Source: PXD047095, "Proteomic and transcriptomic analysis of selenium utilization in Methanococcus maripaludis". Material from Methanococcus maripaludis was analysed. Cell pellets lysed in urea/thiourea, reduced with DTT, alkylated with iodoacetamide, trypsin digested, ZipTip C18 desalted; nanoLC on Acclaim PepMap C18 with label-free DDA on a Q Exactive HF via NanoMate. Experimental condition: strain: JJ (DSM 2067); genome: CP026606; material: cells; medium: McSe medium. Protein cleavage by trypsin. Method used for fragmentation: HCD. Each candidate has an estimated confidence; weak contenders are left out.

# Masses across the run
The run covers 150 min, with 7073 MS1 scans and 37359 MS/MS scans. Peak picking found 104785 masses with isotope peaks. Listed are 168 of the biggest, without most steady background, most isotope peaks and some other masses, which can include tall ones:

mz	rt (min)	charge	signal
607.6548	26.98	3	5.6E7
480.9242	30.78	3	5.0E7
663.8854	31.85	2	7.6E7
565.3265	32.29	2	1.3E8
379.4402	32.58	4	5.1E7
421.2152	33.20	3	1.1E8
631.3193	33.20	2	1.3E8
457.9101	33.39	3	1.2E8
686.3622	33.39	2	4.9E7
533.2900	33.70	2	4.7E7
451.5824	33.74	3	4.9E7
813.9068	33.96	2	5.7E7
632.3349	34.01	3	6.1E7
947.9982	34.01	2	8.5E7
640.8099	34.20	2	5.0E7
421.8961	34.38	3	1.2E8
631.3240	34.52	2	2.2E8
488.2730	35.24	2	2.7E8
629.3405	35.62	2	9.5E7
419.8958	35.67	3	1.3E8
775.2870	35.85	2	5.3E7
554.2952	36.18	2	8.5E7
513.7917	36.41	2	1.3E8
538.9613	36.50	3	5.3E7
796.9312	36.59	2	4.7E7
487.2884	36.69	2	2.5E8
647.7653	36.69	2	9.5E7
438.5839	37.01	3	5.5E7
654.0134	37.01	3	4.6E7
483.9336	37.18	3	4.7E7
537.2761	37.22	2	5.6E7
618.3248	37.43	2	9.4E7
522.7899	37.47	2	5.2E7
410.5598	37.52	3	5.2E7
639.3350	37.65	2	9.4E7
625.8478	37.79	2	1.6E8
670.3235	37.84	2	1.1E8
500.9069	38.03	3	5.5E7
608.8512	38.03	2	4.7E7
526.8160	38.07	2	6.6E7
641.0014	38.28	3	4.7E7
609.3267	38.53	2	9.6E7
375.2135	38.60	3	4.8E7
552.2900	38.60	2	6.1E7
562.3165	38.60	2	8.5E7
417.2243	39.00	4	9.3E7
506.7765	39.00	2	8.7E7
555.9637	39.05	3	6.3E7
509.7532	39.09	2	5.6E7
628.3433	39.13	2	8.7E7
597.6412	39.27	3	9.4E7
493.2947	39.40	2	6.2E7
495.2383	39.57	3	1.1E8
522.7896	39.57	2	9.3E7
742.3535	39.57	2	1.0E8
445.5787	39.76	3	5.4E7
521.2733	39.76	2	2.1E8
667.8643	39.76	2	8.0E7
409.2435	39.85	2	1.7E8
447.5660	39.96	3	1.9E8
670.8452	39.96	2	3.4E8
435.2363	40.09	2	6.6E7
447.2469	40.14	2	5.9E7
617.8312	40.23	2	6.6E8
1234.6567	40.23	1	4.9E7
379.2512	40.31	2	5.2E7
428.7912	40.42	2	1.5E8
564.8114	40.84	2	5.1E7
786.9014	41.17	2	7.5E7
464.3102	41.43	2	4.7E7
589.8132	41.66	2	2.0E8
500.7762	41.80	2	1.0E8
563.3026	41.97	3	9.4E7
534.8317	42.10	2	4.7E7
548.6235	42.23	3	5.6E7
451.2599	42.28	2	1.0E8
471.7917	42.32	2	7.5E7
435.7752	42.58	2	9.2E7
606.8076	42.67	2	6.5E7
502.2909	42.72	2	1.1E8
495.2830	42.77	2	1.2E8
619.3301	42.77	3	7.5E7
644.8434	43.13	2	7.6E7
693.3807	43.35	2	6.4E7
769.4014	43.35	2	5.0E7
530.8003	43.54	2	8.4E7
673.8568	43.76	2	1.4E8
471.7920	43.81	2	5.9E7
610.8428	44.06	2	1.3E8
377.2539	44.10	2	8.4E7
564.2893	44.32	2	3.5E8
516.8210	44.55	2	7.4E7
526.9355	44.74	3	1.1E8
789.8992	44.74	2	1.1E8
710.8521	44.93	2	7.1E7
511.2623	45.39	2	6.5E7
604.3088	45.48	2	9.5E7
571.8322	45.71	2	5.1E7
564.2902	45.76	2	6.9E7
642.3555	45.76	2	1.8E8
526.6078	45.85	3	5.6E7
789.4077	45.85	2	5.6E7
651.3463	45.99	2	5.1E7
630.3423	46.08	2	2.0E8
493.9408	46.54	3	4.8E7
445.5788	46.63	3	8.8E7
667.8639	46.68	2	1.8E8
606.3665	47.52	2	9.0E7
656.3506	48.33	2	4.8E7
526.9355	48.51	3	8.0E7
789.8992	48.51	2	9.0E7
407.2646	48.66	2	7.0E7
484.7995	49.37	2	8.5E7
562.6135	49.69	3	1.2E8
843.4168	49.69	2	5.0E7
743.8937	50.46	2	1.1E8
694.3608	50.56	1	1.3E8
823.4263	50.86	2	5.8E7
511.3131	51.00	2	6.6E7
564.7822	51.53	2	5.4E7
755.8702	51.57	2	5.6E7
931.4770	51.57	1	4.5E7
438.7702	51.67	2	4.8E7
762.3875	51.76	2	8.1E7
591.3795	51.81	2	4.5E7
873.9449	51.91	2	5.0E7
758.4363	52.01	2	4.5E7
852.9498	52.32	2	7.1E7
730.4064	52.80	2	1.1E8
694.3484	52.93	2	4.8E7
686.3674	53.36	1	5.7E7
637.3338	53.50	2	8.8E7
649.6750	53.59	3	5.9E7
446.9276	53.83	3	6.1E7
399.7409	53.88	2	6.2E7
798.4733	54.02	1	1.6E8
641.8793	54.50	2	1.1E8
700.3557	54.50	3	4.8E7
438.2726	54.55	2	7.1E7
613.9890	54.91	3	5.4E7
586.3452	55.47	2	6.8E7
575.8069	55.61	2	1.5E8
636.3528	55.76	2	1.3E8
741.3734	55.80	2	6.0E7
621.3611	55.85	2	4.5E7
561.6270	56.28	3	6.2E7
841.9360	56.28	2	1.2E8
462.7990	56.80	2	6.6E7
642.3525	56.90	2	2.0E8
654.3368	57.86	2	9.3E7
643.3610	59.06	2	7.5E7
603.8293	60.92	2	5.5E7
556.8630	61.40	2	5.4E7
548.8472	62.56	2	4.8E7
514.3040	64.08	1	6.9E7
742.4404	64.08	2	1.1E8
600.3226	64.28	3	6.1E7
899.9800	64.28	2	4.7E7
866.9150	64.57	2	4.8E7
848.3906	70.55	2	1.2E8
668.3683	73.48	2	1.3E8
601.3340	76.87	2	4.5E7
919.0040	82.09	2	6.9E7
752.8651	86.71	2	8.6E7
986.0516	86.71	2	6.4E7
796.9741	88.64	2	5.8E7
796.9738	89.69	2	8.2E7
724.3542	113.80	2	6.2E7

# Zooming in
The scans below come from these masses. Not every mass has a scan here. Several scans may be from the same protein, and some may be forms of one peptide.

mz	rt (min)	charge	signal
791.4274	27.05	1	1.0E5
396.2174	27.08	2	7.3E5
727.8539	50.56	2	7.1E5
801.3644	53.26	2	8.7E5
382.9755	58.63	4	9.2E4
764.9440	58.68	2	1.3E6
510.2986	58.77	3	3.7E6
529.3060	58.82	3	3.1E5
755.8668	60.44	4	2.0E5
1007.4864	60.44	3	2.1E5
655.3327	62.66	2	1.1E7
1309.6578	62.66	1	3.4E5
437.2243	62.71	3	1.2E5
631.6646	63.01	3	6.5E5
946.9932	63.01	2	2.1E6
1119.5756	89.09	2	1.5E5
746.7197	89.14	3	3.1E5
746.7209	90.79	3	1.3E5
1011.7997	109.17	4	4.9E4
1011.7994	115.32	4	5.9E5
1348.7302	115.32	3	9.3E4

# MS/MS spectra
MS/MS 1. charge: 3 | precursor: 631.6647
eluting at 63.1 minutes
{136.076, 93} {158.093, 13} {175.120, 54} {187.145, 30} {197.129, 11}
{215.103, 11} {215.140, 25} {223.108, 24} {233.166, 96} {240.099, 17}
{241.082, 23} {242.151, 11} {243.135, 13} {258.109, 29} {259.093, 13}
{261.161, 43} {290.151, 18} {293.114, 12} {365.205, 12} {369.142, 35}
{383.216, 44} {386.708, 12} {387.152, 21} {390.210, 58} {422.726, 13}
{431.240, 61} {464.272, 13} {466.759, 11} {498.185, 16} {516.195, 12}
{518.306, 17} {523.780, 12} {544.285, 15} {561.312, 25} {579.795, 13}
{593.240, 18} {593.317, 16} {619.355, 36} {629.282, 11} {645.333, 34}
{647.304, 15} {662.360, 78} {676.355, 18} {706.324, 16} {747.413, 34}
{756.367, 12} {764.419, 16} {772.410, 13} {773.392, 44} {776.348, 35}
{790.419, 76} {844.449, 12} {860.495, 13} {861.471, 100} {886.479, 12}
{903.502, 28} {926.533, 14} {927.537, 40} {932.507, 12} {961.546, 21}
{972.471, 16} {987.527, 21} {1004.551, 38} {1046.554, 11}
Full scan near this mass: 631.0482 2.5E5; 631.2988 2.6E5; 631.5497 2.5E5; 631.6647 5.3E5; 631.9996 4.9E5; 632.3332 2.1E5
Assigned peaks:
175.120,y1 +R
561.312,y4 +K[+43.0058]SQ
662.360,y5 +T
790.419,y6 +Q
903.502,y7 +L
1004.551,y8 +T
261.161,b2 +FL
647.304,b5 +EEQ
776.348,b6 +E
158.093,y1-NH3
544.285,y4-NH3
645.333,y5-NH3
772.410,y6-H2O
773.392,y6-NH3
386.708,y6-H2O++
886.479,y7-NH3
987.527,y8-NH3
972.471,b8-H2O
233.166,a2
187.145,internal IT-CO
197.129,internal IT-H2O
215.140,internal IT
240.099,internal EQ-H2O
241.082,internal EE-H2O
242.151,internal LQ
243.135,internal LE
258.109,internal EQ
259.093,internal EE
369.142,internal EEQ-H2O
387.152,internal EEQ
516.195,internal EEQE
Likeliest peptide: FLEEQEITLQTK[+43.0058]SQR
Match probability: 0.90
Alternatives: none

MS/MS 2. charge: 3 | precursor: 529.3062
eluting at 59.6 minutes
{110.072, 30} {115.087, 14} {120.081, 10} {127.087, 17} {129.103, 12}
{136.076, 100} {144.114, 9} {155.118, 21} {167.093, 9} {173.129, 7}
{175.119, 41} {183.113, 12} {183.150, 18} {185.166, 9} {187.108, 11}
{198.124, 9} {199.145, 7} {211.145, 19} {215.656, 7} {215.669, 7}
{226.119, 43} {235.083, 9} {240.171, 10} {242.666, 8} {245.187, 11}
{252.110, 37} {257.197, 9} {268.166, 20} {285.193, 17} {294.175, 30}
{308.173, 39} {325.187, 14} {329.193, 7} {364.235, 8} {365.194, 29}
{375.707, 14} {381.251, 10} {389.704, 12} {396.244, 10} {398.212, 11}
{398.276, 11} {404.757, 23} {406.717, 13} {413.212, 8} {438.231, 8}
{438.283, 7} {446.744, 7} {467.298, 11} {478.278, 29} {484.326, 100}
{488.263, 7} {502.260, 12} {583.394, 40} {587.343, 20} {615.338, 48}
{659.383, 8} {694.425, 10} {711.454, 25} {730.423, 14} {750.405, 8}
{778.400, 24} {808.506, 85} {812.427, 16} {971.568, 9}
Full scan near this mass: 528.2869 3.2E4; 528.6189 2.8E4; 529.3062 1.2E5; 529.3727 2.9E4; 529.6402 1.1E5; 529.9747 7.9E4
Assigned peaks:
175.119,y1 +R
484.326,y4 +PLV
242.666,y4++
583.394,y5 +V
711.454,y6 +Q
808.506,y7 +P
404.757,y7++
971.568,y8 +Y
252.110,b2 +GH[+57.0215]
365.194,b3 +L
478.278,b4 +L
615.338,b5 +H
308.173,b5++
778.400,b6 +Y
389.704,b6++
438.231,b7++ +P
502.260,b8++ +Q
467.298,y4-NH3
694.425,y6-NH3
396.244,y7-NH3++
659.383,y11-NH3++
587.343,a5
750.405,a6
183.150,internal PL-CO
198.124,internal PQ-CO
211.145,internal PL
226.119,internal PQ
325.187,internal PQV
364.235,internal LLH
110.072,H immonium
136.076,Y immonium
Likeliest peptide: GH[+57.0215]LLHYPQVPLVR
Match probability: 0.45
Alternatives: [+57.0215]-GHLLHYPQVPLVR (prob. 0.25)

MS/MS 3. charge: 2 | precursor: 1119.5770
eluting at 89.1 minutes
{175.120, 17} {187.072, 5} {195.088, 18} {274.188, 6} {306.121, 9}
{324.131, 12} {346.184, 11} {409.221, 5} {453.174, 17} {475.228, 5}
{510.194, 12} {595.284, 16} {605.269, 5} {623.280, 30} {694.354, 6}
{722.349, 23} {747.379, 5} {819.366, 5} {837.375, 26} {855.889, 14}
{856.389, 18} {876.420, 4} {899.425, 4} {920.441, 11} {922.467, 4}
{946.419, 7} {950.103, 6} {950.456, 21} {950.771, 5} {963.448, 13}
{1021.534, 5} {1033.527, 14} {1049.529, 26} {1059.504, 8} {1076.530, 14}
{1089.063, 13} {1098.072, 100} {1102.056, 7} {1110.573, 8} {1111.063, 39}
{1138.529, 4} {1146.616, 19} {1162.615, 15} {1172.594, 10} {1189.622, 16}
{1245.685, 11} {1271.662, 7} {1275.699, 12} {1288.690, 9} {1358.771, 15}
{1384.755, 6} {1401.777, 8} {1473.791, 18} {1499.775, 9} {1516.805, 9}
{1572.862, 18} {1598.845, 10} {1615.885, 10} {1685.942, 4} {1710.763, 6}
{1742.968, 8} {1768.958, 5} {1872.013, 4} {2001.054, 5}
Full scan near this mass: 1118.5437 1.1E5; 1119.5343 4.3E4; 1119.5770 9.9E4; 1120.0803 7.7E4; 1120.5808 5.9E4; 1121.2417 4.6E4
Assigned peaks:
175.120,y1 +R
346.184,y3 +GN
475.228,y4 +E
747.379,y6 +TK[+43.0058]
876.420,y7 +E
963.448,y8 +S
1076.530,y9 +L
1189.622,y10 +I
1288.690,y11 +V
1401.777,y12 +L
1516.805,y13 +D
195.088,b2 +HG
324.131,b3 +E
453.174,b4 +E
510.194,b5 +G
623.280,b6 +I
722.349,b7 +V
837.375,b8 +D
950.456,b9 +L
1049.529,b10 +V
1162.615,b11 +I
1275.699,b12 +L
946.419,y8-NH3
1059.504,y9-NH3
1172.594,y10-NH3
1271.662,y11-NH3
1384.755,y12-NH3
1499.775,y13-NH3
1598.845,y14-NH3
1768.958,y16-NH3
306.121,b3-H2O
605.269,b6-H2O
819.366,b8-H2O
595.284,a6
694.354,a7
922.467,a9
1021.534,a10
1110.573,p-H2O++
1111.063,p-NH3++
187.072,internal GE
Likeliest peptide: HGEEGIVDLVILSETK[+43.0058]EGNR
Match probability: 0.70
Alternatives: none

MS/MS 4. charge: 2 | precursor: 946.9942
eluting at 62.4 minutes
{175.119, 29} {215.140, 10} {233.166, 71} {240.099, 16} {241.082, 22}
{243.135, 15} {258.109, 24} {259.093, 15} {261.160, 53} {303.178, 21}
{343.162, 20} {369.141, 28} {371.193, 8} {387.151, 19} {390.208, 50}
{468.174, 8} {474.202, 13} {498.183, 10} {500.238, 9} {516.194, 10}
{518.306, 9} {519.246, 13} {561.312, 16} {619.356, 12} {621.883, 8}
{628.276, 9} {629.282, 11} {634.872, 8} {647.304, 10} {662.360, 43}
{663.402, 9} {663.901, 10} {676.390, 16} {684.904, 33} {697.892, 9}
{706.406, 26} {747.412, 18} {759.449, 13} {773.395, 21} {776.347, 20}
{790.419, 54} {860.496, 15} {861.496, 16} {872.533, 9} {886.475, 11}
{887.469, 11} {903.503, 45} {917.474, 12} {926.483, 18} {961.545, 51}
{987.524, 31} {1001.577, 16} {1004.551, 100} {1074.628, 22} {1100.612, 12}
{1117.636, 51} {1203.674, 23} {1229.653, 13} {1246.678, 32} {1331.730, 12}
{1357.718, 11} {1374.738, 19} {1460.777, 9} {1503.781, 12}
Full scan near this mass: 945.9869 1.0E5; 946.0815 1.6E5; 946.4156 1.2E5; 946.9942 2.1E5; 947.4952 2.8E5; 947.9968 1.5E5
The same neutral mass as scan 1, at another charge. The peaks in common include scan 1's b5, b6, y1, y4, y5, y6, y7 and y8.
Assigned peaks:
175.119,y1 +R
303.178,y2 +Q
561.312,y4 +K[+43.0058]S
662.360,y5 +T
790.419,y6 +Q
903.503,y7 +L
1004.551,y8 +T
1117.636,y9 +I
1246.678,y10 +E
1374.738,y11 +Q
261.160,b2 +FL
519.246,b4 +EE
647.304,b5 +Q
776.347,b6 +E
1503.781,b12
773.395,y6-NH3
886.475,y7-NH3
987.524,y8-NH3
1100.612,y9-NH3
1229.653,y10-NH3
1357.718,y11-NH3
233.166,a2
215.140,internal IT
240.099,internal EQ-H2O
241.082,internal EE-H2O
243.135,internal LE
258.109,internal EQ
259.093,internal EE
369.141,internal EEQ-H2O
371.193,internal QEI
387.151,internal EEQ
500.238,internal LEEQ
516.194,internal EEQE
Likeliest peptide: FLEEQEITLQTK[+43.0058]SQR
Match probability: 0.90
Alternatives: none

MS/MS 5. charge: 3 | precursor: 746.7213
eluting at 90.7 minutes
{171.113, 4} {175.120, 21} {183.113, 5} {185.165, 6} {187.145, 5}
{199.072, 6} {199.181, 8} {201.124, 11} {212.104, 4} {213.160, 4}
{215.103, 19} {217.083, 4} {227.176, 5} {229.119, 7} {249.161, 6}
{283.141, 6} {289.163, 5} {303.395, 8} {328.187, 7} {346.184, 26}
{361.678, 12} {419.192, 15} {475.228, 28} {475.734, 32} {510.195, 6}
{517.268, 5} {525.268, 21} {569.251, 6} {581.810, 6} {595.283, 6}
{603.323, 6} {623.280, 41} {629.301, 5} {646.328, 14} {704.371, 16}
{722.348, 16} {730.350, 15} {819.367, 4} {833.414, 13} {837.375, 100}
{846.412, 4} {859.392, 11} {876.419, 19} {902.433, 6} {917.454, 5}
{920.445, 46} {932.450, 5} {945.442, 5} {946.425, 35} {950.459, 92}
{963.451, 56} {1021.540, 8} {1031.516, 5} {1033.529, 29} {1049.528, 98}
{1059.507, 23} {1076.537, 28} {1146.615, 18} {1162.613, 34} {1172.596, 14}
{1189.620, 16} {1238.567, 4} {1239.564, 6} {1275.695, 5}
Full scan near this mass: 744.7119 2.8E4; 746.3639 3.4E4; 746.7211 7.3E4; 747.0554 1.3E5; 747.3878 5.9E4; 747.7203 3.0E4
Assigned peaks:
175.120,y1 +R
289.163,y2 +N
346.184,y3 +G
475.228,y4 +E
646.328,y5 +K[+43.0058]
876.419,y7 +ET
963.451,y8 +S
1076.537,y9 +L
1189.620,y10 +I
510.195,b5
623.280,b6 +I
722.348,b7 +V
361.678,b7++
837.375,b8 +D
419.192,b8++
950.459,b9 +L
475.734,b9++
1049.528,b10 +V
525.268,b10++
1162.613,b11 +I
581.810,b11++
1275.695,b12 +L
629.301,y5-NH3
730.350,y6-NH3
859.392,y7-NH3
945.442,y8-H2O
946.425,y8-NH3
1059.507,y9-NH3
1172.596,y10-NH3
819.367,b8-H2O
932.450,b9-H2O
1031.516,b10-H2O
595.283,a6
1021.540,a10
171.113,internal GI
183.113,internal LS-H2O
185.165,internal IV-CO
199.072,internal SE-H2O
199.181,internal IL-CO
201.124,internal LS
213.160,internal IV
215.103,internal VD
217.083,internal SE
227.176,internal IL
229.119,internal DL
328.187,internal IVD
Likeliest peptide: HGEEGIVDLVILSETK[+43.0058]EGNR
Match probability: 0.90
Alternatives: none

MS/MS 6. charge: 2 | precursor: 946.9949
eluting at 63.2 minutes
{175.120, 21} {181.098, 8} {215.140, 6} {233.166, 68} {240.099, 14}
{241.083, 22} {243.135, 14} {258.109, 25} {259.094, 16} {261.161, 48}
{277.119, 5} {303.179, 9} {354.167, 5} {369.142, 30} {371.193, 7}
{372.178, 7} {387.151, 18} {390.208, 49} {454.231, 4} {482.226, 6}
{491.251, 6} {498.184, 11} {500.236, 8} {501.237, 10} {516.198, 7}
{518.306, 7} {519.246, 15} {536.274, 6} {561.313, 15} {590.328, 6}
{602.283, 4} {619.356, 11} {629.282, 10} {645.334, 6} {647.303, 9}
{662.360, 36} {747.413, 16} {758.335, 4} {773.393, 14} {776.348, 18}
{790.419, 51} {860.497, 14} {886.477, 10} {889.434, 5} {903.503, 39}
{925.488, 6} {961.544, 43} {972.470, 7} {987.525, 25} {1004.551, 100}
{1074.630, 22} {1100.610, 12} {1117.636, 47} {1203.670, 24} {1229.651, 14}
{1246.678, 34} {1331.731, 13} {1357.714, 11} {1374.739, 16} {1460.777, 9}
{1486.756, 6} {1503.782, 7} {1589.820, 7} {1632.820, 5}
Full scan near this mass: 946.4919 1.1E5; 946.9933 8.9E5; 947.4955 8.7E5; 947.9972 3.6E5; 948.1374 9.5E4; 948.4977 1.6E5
The same precursor as scan 4. The peaks in common include that scan's y4, y5, y6, y7, y8, y9, y10 and y11.
Assigned peaks:
175.120,y1 +R
303.179,y2 +Q
561.313,y4 +K[+43.0058]S
662.360,y5 +T
790.419,y6 +Q
903.503,y7 +L
1004.551,y8 +T
1117.636,y9 +I
1246.678,y10 +E
1374.739,y11 +Q
1632.820,y13 +EE
261.161,b2 +FL
390.208,b3 +E
519.246,b4 +E
647.303,b5 +Q
776.348,b6 +E
889.434,b7 +I
1503.782,b12
645.334,y5-NH3
773.393,y6-NH3
886.477,y7-NH3
987.525,y8-NH3
1100.610,y9-NH3
1229.651,y10-NH3
1357.714,y11-NH3
501.237,b4-H2O
758.335,b6-H2O
972.470,b8-H2O
1486.756,b12-NH3
233.166,a2
491.251,a4
215.140,internal IT
240.099,internal EQ-H2O
241.083,internal EE-H2O
243.135,internal LE
258.109,internal EQ
259.094,internal EE
354.167,internal LEE-H2O
369.142,internal EEQ-H2O
371.193,internal QEI
372.178,internal LEE
387.151,internal EEQ
500.236,internal LEEQ
516.198,internal EEQE
Likeliest peptide: FLEEQEITLQTK[+43.0058]SQR
Match probability: 0.90
Alternatives: none

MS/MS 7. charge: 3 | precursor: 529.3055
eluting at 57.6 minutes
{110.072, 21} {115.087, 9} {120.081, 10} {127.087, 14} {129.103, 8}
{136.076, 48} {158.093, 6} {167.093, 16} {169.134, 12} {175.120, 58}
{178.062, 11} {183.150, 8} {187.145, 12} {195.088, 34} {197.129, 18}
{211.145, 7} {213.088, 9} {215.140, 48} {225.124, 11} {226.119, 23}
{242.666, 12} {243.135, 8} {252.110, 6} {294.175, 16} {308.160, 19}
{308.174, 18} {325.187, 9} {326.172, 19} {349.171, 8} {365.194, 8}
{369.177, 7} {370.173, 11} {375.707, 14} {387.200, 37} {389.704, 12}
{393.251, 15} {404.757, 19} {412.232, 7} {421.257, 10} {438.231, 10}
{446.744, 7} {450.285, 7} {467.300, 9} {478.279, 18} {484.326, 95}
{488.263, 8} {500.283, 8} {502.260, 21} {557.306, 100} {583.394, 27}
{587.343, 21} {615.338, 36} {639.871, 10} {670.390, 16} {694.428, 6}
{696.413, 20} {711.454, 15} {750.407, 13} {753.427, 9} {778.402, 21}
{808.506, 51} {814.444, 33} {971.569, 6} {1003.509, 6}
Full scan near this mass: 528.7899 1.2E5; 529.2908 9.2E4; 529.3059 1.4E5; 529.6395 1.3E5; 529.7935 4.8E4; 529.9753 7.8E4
Assigned peaks:
175.120,y1 +R
484.326,y4 +PLV
242.666,y4++
583.394,y5 +V
711.454,y6 +Q
808.506,y7 +P
404.757,y7++
971.569,y8 +Y
639.871,y10++ +LH[+57.0215]
696.413,y11++ +L
195.088,b2 +GH
308.174,b3 +L
421.257,b4 +L
615.338,b5 +H[+57.0215]
778.402,b6 +Y
389.704,b6++
438.231,b7++ +P
1003.509,b8 +Q
502.260,b8++
158.093,y1-NH3
467.300,y4-NH3
694.428,y6-NH3
167.093,a2
587.343,a5
750.407,a6
169.134,internal VP-CO
183.150,internal PL-CO
197.129,internal VP
211.145,internal PL
226.119,internal PQ
325.187,internal PQV
110.072,H immonium
136.076,Y immonium
Likeliest peptide: GHLLH[+57.0215]YPQVPLVR
Match probability: 0.70
Alternatives: none

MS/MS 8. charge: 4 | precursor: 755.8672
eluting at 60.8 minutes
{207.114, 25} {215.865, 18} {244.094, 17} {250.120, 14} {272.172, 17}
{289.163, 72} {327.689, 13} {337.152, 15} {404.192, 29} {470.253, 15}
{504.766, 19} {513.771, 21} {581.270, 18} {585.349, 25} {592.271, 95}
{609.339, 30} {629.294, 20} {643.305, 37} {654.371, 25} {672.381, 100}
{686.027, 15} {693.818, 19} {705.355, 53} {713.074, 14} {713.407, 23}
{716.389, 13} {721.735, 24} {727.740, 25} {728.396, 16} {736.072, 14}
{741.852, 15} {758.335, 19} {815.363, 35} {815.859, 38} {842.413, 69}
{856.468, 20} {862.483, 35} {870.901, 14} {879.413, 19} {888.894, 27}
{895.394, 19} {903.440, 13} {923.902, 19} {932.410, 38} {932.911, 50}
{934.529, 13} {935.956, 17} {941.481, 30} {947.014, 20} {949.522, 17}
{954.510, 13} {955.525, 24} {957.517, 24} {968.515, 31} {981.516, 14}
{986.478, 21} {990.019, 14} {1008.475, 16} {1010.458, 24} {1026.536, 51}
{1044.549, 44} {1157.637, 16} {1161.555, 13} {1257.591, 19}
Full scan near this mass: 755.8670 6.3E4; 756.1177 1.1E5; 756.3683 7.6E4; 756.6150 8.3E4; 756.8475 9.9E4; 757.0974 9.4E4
Assigned peaks:
289.163,y3 +GGR
404.192,y4 +D
592.271,y6 +ST
705.355,y7 +I
842.413,y8 +H
941.481,y9 +V
1257.591,y12 +SND
629.294,y12++
693.818,y13++ +E
758.335,y14++ +E
815.363,y15++ +N
888.894,y16++ +F
932.410,y17++ +S
585.349,b5
672.381,b6 +S
856.468,b8 +PS
957.517,b9 +T
1044.549,b10 +S
1157.637,b11 +I
923.902,y17-NH3++
654.371,b6-H2O
327.689,b6-H2O++
470.253,b9-H2O++
1026.536,b10-H2O
513.771,b10-H2O++
244.094,internal NE
815.859,y15++ M+1
932.911,y17++ M+1
Likeliest peptide: RSGK[+43.0058]LSPSTSISFNEESNDVHISTDGGR
Match probability: 0.90
Alternatives: none

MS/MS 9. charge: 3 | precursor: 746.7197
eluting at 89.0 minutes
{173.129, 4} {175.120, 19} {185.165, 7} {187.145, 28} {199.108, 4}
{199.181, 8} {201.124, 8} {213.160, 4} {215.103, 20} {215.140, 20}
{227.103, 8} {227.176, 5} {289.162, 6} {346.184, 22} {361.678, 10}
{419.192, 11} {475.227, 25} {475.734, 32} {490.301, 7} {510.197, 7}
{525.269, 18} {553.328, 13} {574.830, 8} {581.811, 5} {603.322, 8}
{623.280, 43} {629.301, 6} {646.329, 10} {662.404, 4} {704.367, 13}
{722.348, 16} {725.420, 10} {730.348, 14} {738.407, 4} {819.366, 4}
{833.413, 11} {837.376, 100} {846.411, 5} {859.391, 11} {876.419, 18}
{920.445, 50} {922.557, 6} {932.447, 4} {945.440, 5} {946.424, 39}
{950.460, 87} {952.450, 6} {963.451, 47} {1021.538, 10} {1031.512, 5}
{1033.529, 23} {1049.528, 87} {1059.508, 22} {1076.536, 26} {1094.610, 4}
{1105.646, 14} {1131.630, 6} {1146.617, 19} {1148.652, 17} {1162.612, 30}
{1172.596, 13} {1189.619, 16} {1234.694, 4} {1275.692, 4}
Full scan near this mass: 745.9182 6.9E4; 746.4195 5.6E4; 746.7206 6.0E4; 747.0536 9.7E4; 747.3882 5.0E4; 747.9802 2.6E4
Same precursor as scan 5, but 2 min earlier. Shared peaks include that scan's y2, y3, y4, y5, y7, y8, y9 and y10.
Assigned peaks:
175.120,y1 +R
289.162,y2 +N
346.184,y3 +G
475.227,y4 +E
646.329,y5 +K[+43.0058]
876.419,y7 +ET
963.451,y8 +S
1076.536,y9 +L
1189.619,y10 +I
510.197,b5
623.280,b6 +I
722.348,b7 +V
361.678,b7++
837.376,b8 +D
419.192,b8++
950.460,b9 +L
475.734,b9++
1049.528,b10 +V
525.269,b10++
1162.612,b11 +I
581.811,b11++
1275.692,b12 +L
629.301,y5-NH3
730.348,y6-NH3
859.391,y7-NH3
945.440,y8-H2O
946.424,y8-NH3
1059.508,y9-NH3
1172.596,y10-NH3
819.366,b8-H2O
932.447,b9-H2O
1031.512,b10-H2O
1021.538,a10
173.129,internal LS-CO
185.165,internal IV-CO
199.181,internal IL-CO
201.124,internal LS
213.160,internal IV
215.103,internal VD
227.176,internal IL
Likeliest peptide: HGEEGIVDLVILSETK[+43.0058]EGNR
Match probability: 0.90
Alternatives: none

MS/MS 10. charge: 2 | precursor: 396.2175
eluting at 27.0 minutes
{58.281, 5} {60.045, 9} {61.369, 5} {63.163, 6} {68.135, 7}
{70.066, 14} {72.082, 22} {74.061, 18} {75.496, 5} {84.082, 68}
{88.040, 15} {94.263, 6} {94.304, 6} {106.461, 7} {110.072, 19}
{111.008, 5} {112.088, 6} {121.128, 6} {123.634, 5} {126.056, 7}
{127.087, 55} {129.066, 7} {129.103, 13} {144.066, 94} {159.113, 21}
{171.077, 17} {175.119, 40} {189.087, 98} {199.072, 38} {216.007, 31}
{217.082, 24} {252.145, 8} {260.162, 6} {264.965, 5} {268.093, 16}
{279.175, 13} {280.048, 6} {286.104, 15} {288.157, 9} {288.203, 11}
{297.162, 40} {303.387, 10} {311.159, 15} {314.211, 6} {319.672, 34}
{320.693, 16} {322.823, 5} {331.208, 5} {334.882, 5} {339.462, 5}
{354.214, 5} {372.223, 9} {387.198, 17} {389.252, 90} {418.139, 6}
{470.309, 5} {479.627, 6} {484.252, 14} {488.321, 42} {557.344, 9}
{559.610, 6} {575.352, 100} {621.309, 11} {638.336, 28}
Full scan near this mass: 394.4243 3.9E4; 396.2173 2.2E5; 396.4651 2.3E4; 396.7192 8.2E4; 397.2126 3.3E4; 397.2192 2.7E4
Assigned peaks:
175.119,y1 +R
288.203,y2 +I
389.252,y3 +T
488.321,y4 +V
575.352,y5 +S
217.082,b2 +DT
372.223,y3-NH3
470.309,y4-H2O
557.344,y5-H2O
279.175,y5-H2O++
199.072,b2-H2O
286.104,b3-H2O
88.040,a1
189.087,a2
288.157,internal TSV
314.211,internal VTI
60.045,S immonium
72.082,V immonium
74.061,T immonium
112.088,R-NH3 immonium
Likeliest peptide: DTSVTIR
Match probability: 0.98
Alternatives: none

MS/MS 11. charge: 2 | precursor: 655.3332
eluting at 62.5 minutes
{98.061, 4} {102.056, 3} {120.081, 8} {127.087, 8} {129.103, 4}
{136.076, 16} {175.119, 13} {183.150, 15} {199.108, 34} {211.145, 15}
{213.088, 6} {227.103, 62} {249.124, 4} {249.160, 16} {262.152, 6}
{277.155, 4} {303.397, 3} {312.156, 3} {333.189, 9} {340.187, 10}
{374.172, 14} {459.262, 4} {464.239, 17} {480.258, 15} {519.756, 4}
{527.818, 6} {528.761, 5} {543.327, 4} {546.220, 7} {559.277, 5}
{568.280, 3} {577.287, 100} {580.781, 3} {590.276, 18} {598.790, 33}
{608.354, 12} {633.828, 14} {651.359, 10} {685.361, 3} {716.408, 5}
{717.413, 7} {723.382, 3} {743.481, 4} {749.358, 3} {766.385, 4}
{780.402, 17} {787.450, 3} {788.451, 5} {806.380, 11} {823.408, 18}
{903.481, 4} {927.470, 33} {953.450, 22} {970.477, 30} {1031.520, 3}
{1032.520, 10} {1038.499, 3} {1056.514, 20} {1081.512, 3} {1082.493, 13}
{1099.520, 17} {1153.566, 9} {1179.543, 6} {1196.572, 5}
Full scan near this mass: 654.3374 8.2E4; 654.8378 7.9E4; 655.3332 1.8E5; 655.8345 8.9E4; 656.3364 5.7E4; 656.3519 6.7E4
Assigned peaks:
175.119,y1 +R
262.152,y2 +S
333.189,y3 +A
480.258,y4 +F
651.359,y5 +K[+43.0058]
766.385,y6 +D
823.408,y7 +G
970.477,y8 +F
1099.520,y9 +E
1196.572,y10 +P
598.790,y10++
211.145,b2 +IP
340.187,b3 +E
568.280,b10++
749.358,y6-NH3
806.380,y7-NH3
953.450,y8-NH3
1081.512,y9-H2O
1082.493,y9-NH3
1179.543,y10-NH3
590.276,y10-NH3++
183.150,a2
374.172,internal PEF
546.220,internal PEFGD
102.056,E immonium
120.081,F immonium
Likeliest peptide: IPEFGDK[+43.0058]FASR
Match probability: 0.90
Alternatives: none

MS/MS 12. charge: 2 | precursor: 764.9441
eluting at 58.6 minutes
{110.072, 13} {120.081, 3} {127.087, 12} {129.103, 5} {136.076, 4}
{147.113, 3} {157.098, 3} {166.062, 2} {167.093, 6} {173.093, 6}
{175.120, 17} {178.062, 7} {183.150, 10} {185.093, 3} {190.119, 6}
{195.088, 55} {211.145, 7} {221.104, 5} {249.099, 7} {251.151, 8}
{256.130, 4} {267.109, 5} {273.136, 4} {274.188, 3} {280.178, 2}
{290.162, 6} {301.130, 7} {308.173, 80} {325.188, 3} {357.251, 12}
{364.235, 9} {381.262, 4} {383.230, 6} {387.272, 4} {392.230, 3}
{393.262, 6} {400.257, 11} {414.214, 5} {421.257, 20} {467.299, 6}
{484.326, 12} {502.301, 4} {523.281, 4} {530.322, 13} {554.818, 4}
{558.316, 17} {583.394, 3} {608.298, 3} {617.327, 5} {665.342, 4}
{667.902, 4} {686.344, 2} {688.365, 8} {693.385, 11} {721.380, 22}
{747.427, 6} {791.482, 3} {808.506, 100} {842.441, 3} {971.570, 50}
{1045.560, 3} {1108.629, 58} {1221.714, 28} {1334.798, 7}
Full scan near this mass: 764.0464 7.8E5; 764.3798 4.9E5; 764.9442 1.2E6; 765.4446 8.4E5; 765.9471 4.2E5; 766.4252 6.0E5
Assigned peaks:
175.120,y1 +R
274.188,y2 +V
387.272,y3 +L
484.326,y4 +P
583.394,y5 +V
808.506,y7 +PQ
971.570,y8 +Y
1108.629,y9 +H
554.818,y9++
1221.714,y10 +L
1334.798,y11 +L
667.902,y11++
195.088,b2 +GH
308.173,b3 +L
421.257,b4 +L
558.316,b5 +H
721.380,b6 +Y
1045.560,b9 +PQV
523.281,b9++
467.299,y4-NH3
791.482,y7-NH3
290.162,b3-H2O
167.093,a2
280.178,a3
393.262,a4
530.322,a5
693.385,a6
183.150,internal PL-CO
211.145,internal PL
251.151,internal HL
273.136,internal HY-CO
301.130,internal HY
325.188,internal PQV
364.235,internal HLL
414.214,internal LHY
110.072,H immonium
136.076,Y immonium
Likeliest peptide: GHLLHYPQVPLVR
Match probability: 0.99
Alternatives: none

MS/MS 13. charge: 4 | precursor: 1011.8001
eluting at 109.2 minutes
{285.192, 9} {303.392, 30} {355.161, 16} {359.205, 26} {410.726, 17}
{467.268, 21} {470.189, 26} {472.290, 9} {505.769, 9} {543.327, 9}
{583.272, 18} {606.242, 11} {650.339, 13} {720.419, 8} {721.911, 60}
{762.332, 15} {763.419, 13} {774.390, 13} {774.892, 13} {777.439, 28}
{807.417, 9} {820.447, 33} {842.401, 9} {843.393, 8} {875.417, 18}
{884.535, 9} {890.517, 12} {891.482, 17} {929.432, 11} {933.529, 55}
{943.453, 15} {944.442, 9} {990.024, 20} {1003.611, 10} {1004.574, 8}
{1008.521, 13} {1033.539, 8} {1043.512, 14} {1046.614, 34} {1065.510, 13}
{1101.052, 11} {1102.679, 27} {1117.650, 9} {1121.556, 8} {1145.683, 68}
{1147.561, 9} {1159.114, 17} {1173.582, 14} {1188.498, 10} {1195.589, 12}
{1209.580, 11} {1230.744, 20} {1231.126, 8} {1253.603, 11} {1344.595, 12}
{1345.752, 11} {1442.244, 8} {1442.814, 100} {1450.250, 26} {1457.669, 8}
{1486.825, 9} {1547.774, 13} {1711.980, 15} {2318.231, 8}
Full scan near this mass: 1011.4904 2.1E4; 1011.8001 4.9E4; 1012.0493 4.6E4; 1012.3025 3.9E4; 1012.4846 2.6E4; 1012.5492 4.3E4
Assigned peaks:
359.205,y3 +PSR
472.290,y4 +I
543.327,y5 +A
777.439,y7 +PH
891.482,y8 +N
1004.574,y9 +I
1117.650,y10 +I
1230.744,y11 +L
1345.752,y12 +D
1442.814,y13 +P
721.911,y13++
1711.980,y16 +GVI
1159.114,y21++
1450.250,y26++
650.339,b6
763.419,b7 +I
820.447,b8 +G
410.726,b8++
933.529,b9 +L
467.268,b9++
1046.614,b10 +I
1145.683,b11 +V
355.161,internal PQE
470.189,internal PQED
583.272,internal PQEDL
606.242,internal PYTED
Likeliest peptide: HGQK[+43.0058]GVIGLIVPQEDLPYTEDGVIPDLIINPHAIPSR
Match probability: 0.80
Alternatives: [+43.0058]-HGQKGVIGLIVPQEDLPYTEDGVIPDLIINPHAIPSR (prob. 0.10)

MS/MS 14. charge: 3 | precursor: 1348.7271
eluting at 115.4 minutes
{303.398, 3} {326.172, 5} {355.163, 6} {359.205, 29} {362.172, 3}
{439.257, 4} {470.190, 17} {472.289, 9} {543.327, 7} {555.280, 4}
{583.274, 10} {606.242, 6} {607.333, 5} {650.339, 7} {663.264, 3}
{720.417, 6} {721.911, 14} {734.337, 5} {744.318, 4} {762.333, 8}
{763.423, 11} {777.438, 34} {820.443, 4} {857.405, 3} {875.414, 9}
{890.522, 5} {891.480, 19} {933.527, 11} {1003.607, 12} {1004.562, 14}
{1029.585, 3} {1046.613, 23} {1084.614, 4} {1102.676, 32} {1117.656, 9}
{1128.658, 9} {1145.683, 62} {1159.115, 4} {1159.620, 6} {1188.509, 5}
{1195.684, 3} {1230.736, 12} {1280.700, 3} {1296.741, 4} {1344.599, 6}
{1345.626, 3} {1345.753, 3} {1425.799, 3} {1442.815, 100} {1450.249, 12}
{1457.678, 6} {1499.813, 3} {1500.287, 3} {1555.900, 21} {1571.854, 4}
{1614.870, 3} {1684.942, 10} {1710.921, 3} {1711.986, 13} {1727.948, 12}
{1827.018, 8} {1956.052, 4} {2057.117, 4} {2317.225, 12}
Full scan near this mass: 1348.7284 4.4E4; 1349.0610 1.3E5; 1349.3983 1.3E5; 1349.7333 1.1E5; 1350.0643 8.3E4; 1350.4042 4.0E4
Assigned peaks:
359.205,y3 +PSR
472.289,y4 +I
543.327,y5 +A
777.438,y7 +PH
891.480,y8 +N
1004.562,y9 +I
1117.656,y10 +I
1230.736,y11 +L
1345.753,y12 +D
1442.815,y13 +P
721.911,y13++
1555.900,y14 +I
1711.986,y16 +GV
1827.018,y17 +D
1956.052,y18 +E
2057.117,y19 +T
2317.225,y21 +PY
1159.115,y21++
1450.249,y26++
650.339,b6
763.423,b7 +I
820.443,b8 +G
933.527,b9 +L
1046.613,b10 +I
1145.683,b11 +V
1614.870,b15
1727.948,b16 +L
1425.799,y13-NH3
1029.585,b10-NH3
1128.658,b11-NH3
1710.921,b16-NH3
326.172,internal DLP
355.163,internal PQE
362.172,internal PYT
439.257,internal IPDL
470.190,internal PQED
583.274,internal PQEDL
606.242,internal PYTED
663.264,internal PYTEDG
1159.620,y21++ M+1
Likeliest peptide: HGQK[+43.0058]GVIGLIVPQEDLPYTEDGVIPDLIINPHAIPSR
Match probability: 0.90
Alternatives: none

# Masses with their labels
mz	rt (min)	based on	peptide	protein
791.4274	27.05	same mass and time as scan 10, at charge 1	DTSVTIR	DNA-directed RNA polymerase subunit beta (A0A2L1CBX1)
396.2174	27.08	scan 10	DTSVTIR	DNA-directed RNA polymerase subunit beta (A0A2L1CBX1)
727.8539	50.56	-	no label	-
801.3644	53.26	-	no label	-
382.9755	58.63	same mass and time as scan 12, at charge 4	GHLLHYPQVPLVR	DNA-directed RNA polymerase subunit beta (A0A2L1CBX1)
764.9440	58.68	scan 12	GHLLHYPQVPLVR	DNA-directed RNA polymerase subunit beta (A0A2L1CBX1)
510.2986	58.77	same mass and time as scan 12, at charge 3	GHLLHYPQVPLVR	DNA-directed RNA polymerase subunit beta (A0A2L1CBX1)
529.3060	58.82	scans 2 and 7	GHLLH[+57.0215]YPQVPLVR (uncertain)	DNA-directed RNA polymerase subunit beta (A0A2L1CBX1), if the peptide is right
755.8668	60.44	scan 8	RSGK[+43.0058]LSPSTSISFNEESNDVHISTDGGR	DNA-directed RNA polymerase subunit beta (A0A2L1CBX1)
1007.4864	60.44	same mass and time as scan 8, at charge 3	RSGK[+43.0058]LSPSTSISFNEESNDVHISTDGGR	DNA-directed RNA polymerase subunit beta (A0A2L1CBX1)
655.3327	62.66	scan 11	IPEFGDK[+43.0058]FASR	DNA-directed RNA polymerase subunit beta (A0A2L1CBX1)
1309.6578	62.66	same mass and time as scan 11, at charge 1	IPEFGDK[+43.0058]FASR	DNA-directed RNA polymerase subunit beta (A0A2L1CBX1)
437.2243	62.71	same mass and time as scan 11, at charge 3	IPEFGDK[+43.0058]FASR	DNA-directed RNA polymerase subunit beta (A0A2L1CBX1)
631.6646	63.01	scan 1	FLEEQEITLQTK[+43.0058]SQR	DNA-directed RNA polymerase subunit beta (A0A2L1CBX1)
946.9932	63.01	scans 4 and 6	FLEEQEITLQTK[+43.0058]SQR	DNA-directed RNA polymerase subunit beta (A0A2L1CBX1)
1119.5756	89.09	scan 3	HGEEGIVDLVILSETK[+43.0058]EGNR (uncertain)	DNA-directed RNA polymerase subunit beta (A0A2L1CBX1), if the peptide is right
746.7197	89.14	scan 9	HGEEGIVDLVILSETK[+43.0058]EGNR	DNA-directed RNA polymerase subunit beta (A0A2L1CBX1)
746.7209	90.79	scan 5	HGEEGIVDLVILSETK[+43.0058]EGNR	DNA-directed RNA polymerase subunit beta (A0A2L1CBX1)
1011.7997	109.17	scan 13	HGQK[+43.0058]GVIGLIVPQEDLPYTEDGVIPDLIINPHAIPSR (site uncertain)	DNA-directed RNA polymerase subunit beta (A0A2L1CBX1)
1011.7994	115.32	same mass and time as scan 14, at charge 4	HGQK[+43.0058]GVIGLIVPQEDLPYTEDGVIPDLIINPHAIPSR	DNA-directed RNA polymerase subunit beta (A0A2L1CBX1)
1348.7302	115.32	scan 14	HGQK[+43.0058]GVIGLIVPQEDLPYTEDGVIPDLIINPHAIPSR	DNA-directed RNA polymerase subunit beta (A0A2L1CBX1)

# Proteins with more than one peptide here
- Scans 1, 4, 5, 6, 8, 9, 10, 11, 12, 13 and 14: 7 peptides of DNA-directed RNA polymerase subunit beta (rpoB_1, A0A2L1CBX1). These scans cover residues 32-59, 177-189, 304-318, 320-346 and 357-404 of its 611 residues. Scans 2, 3 and 7 may belong here too.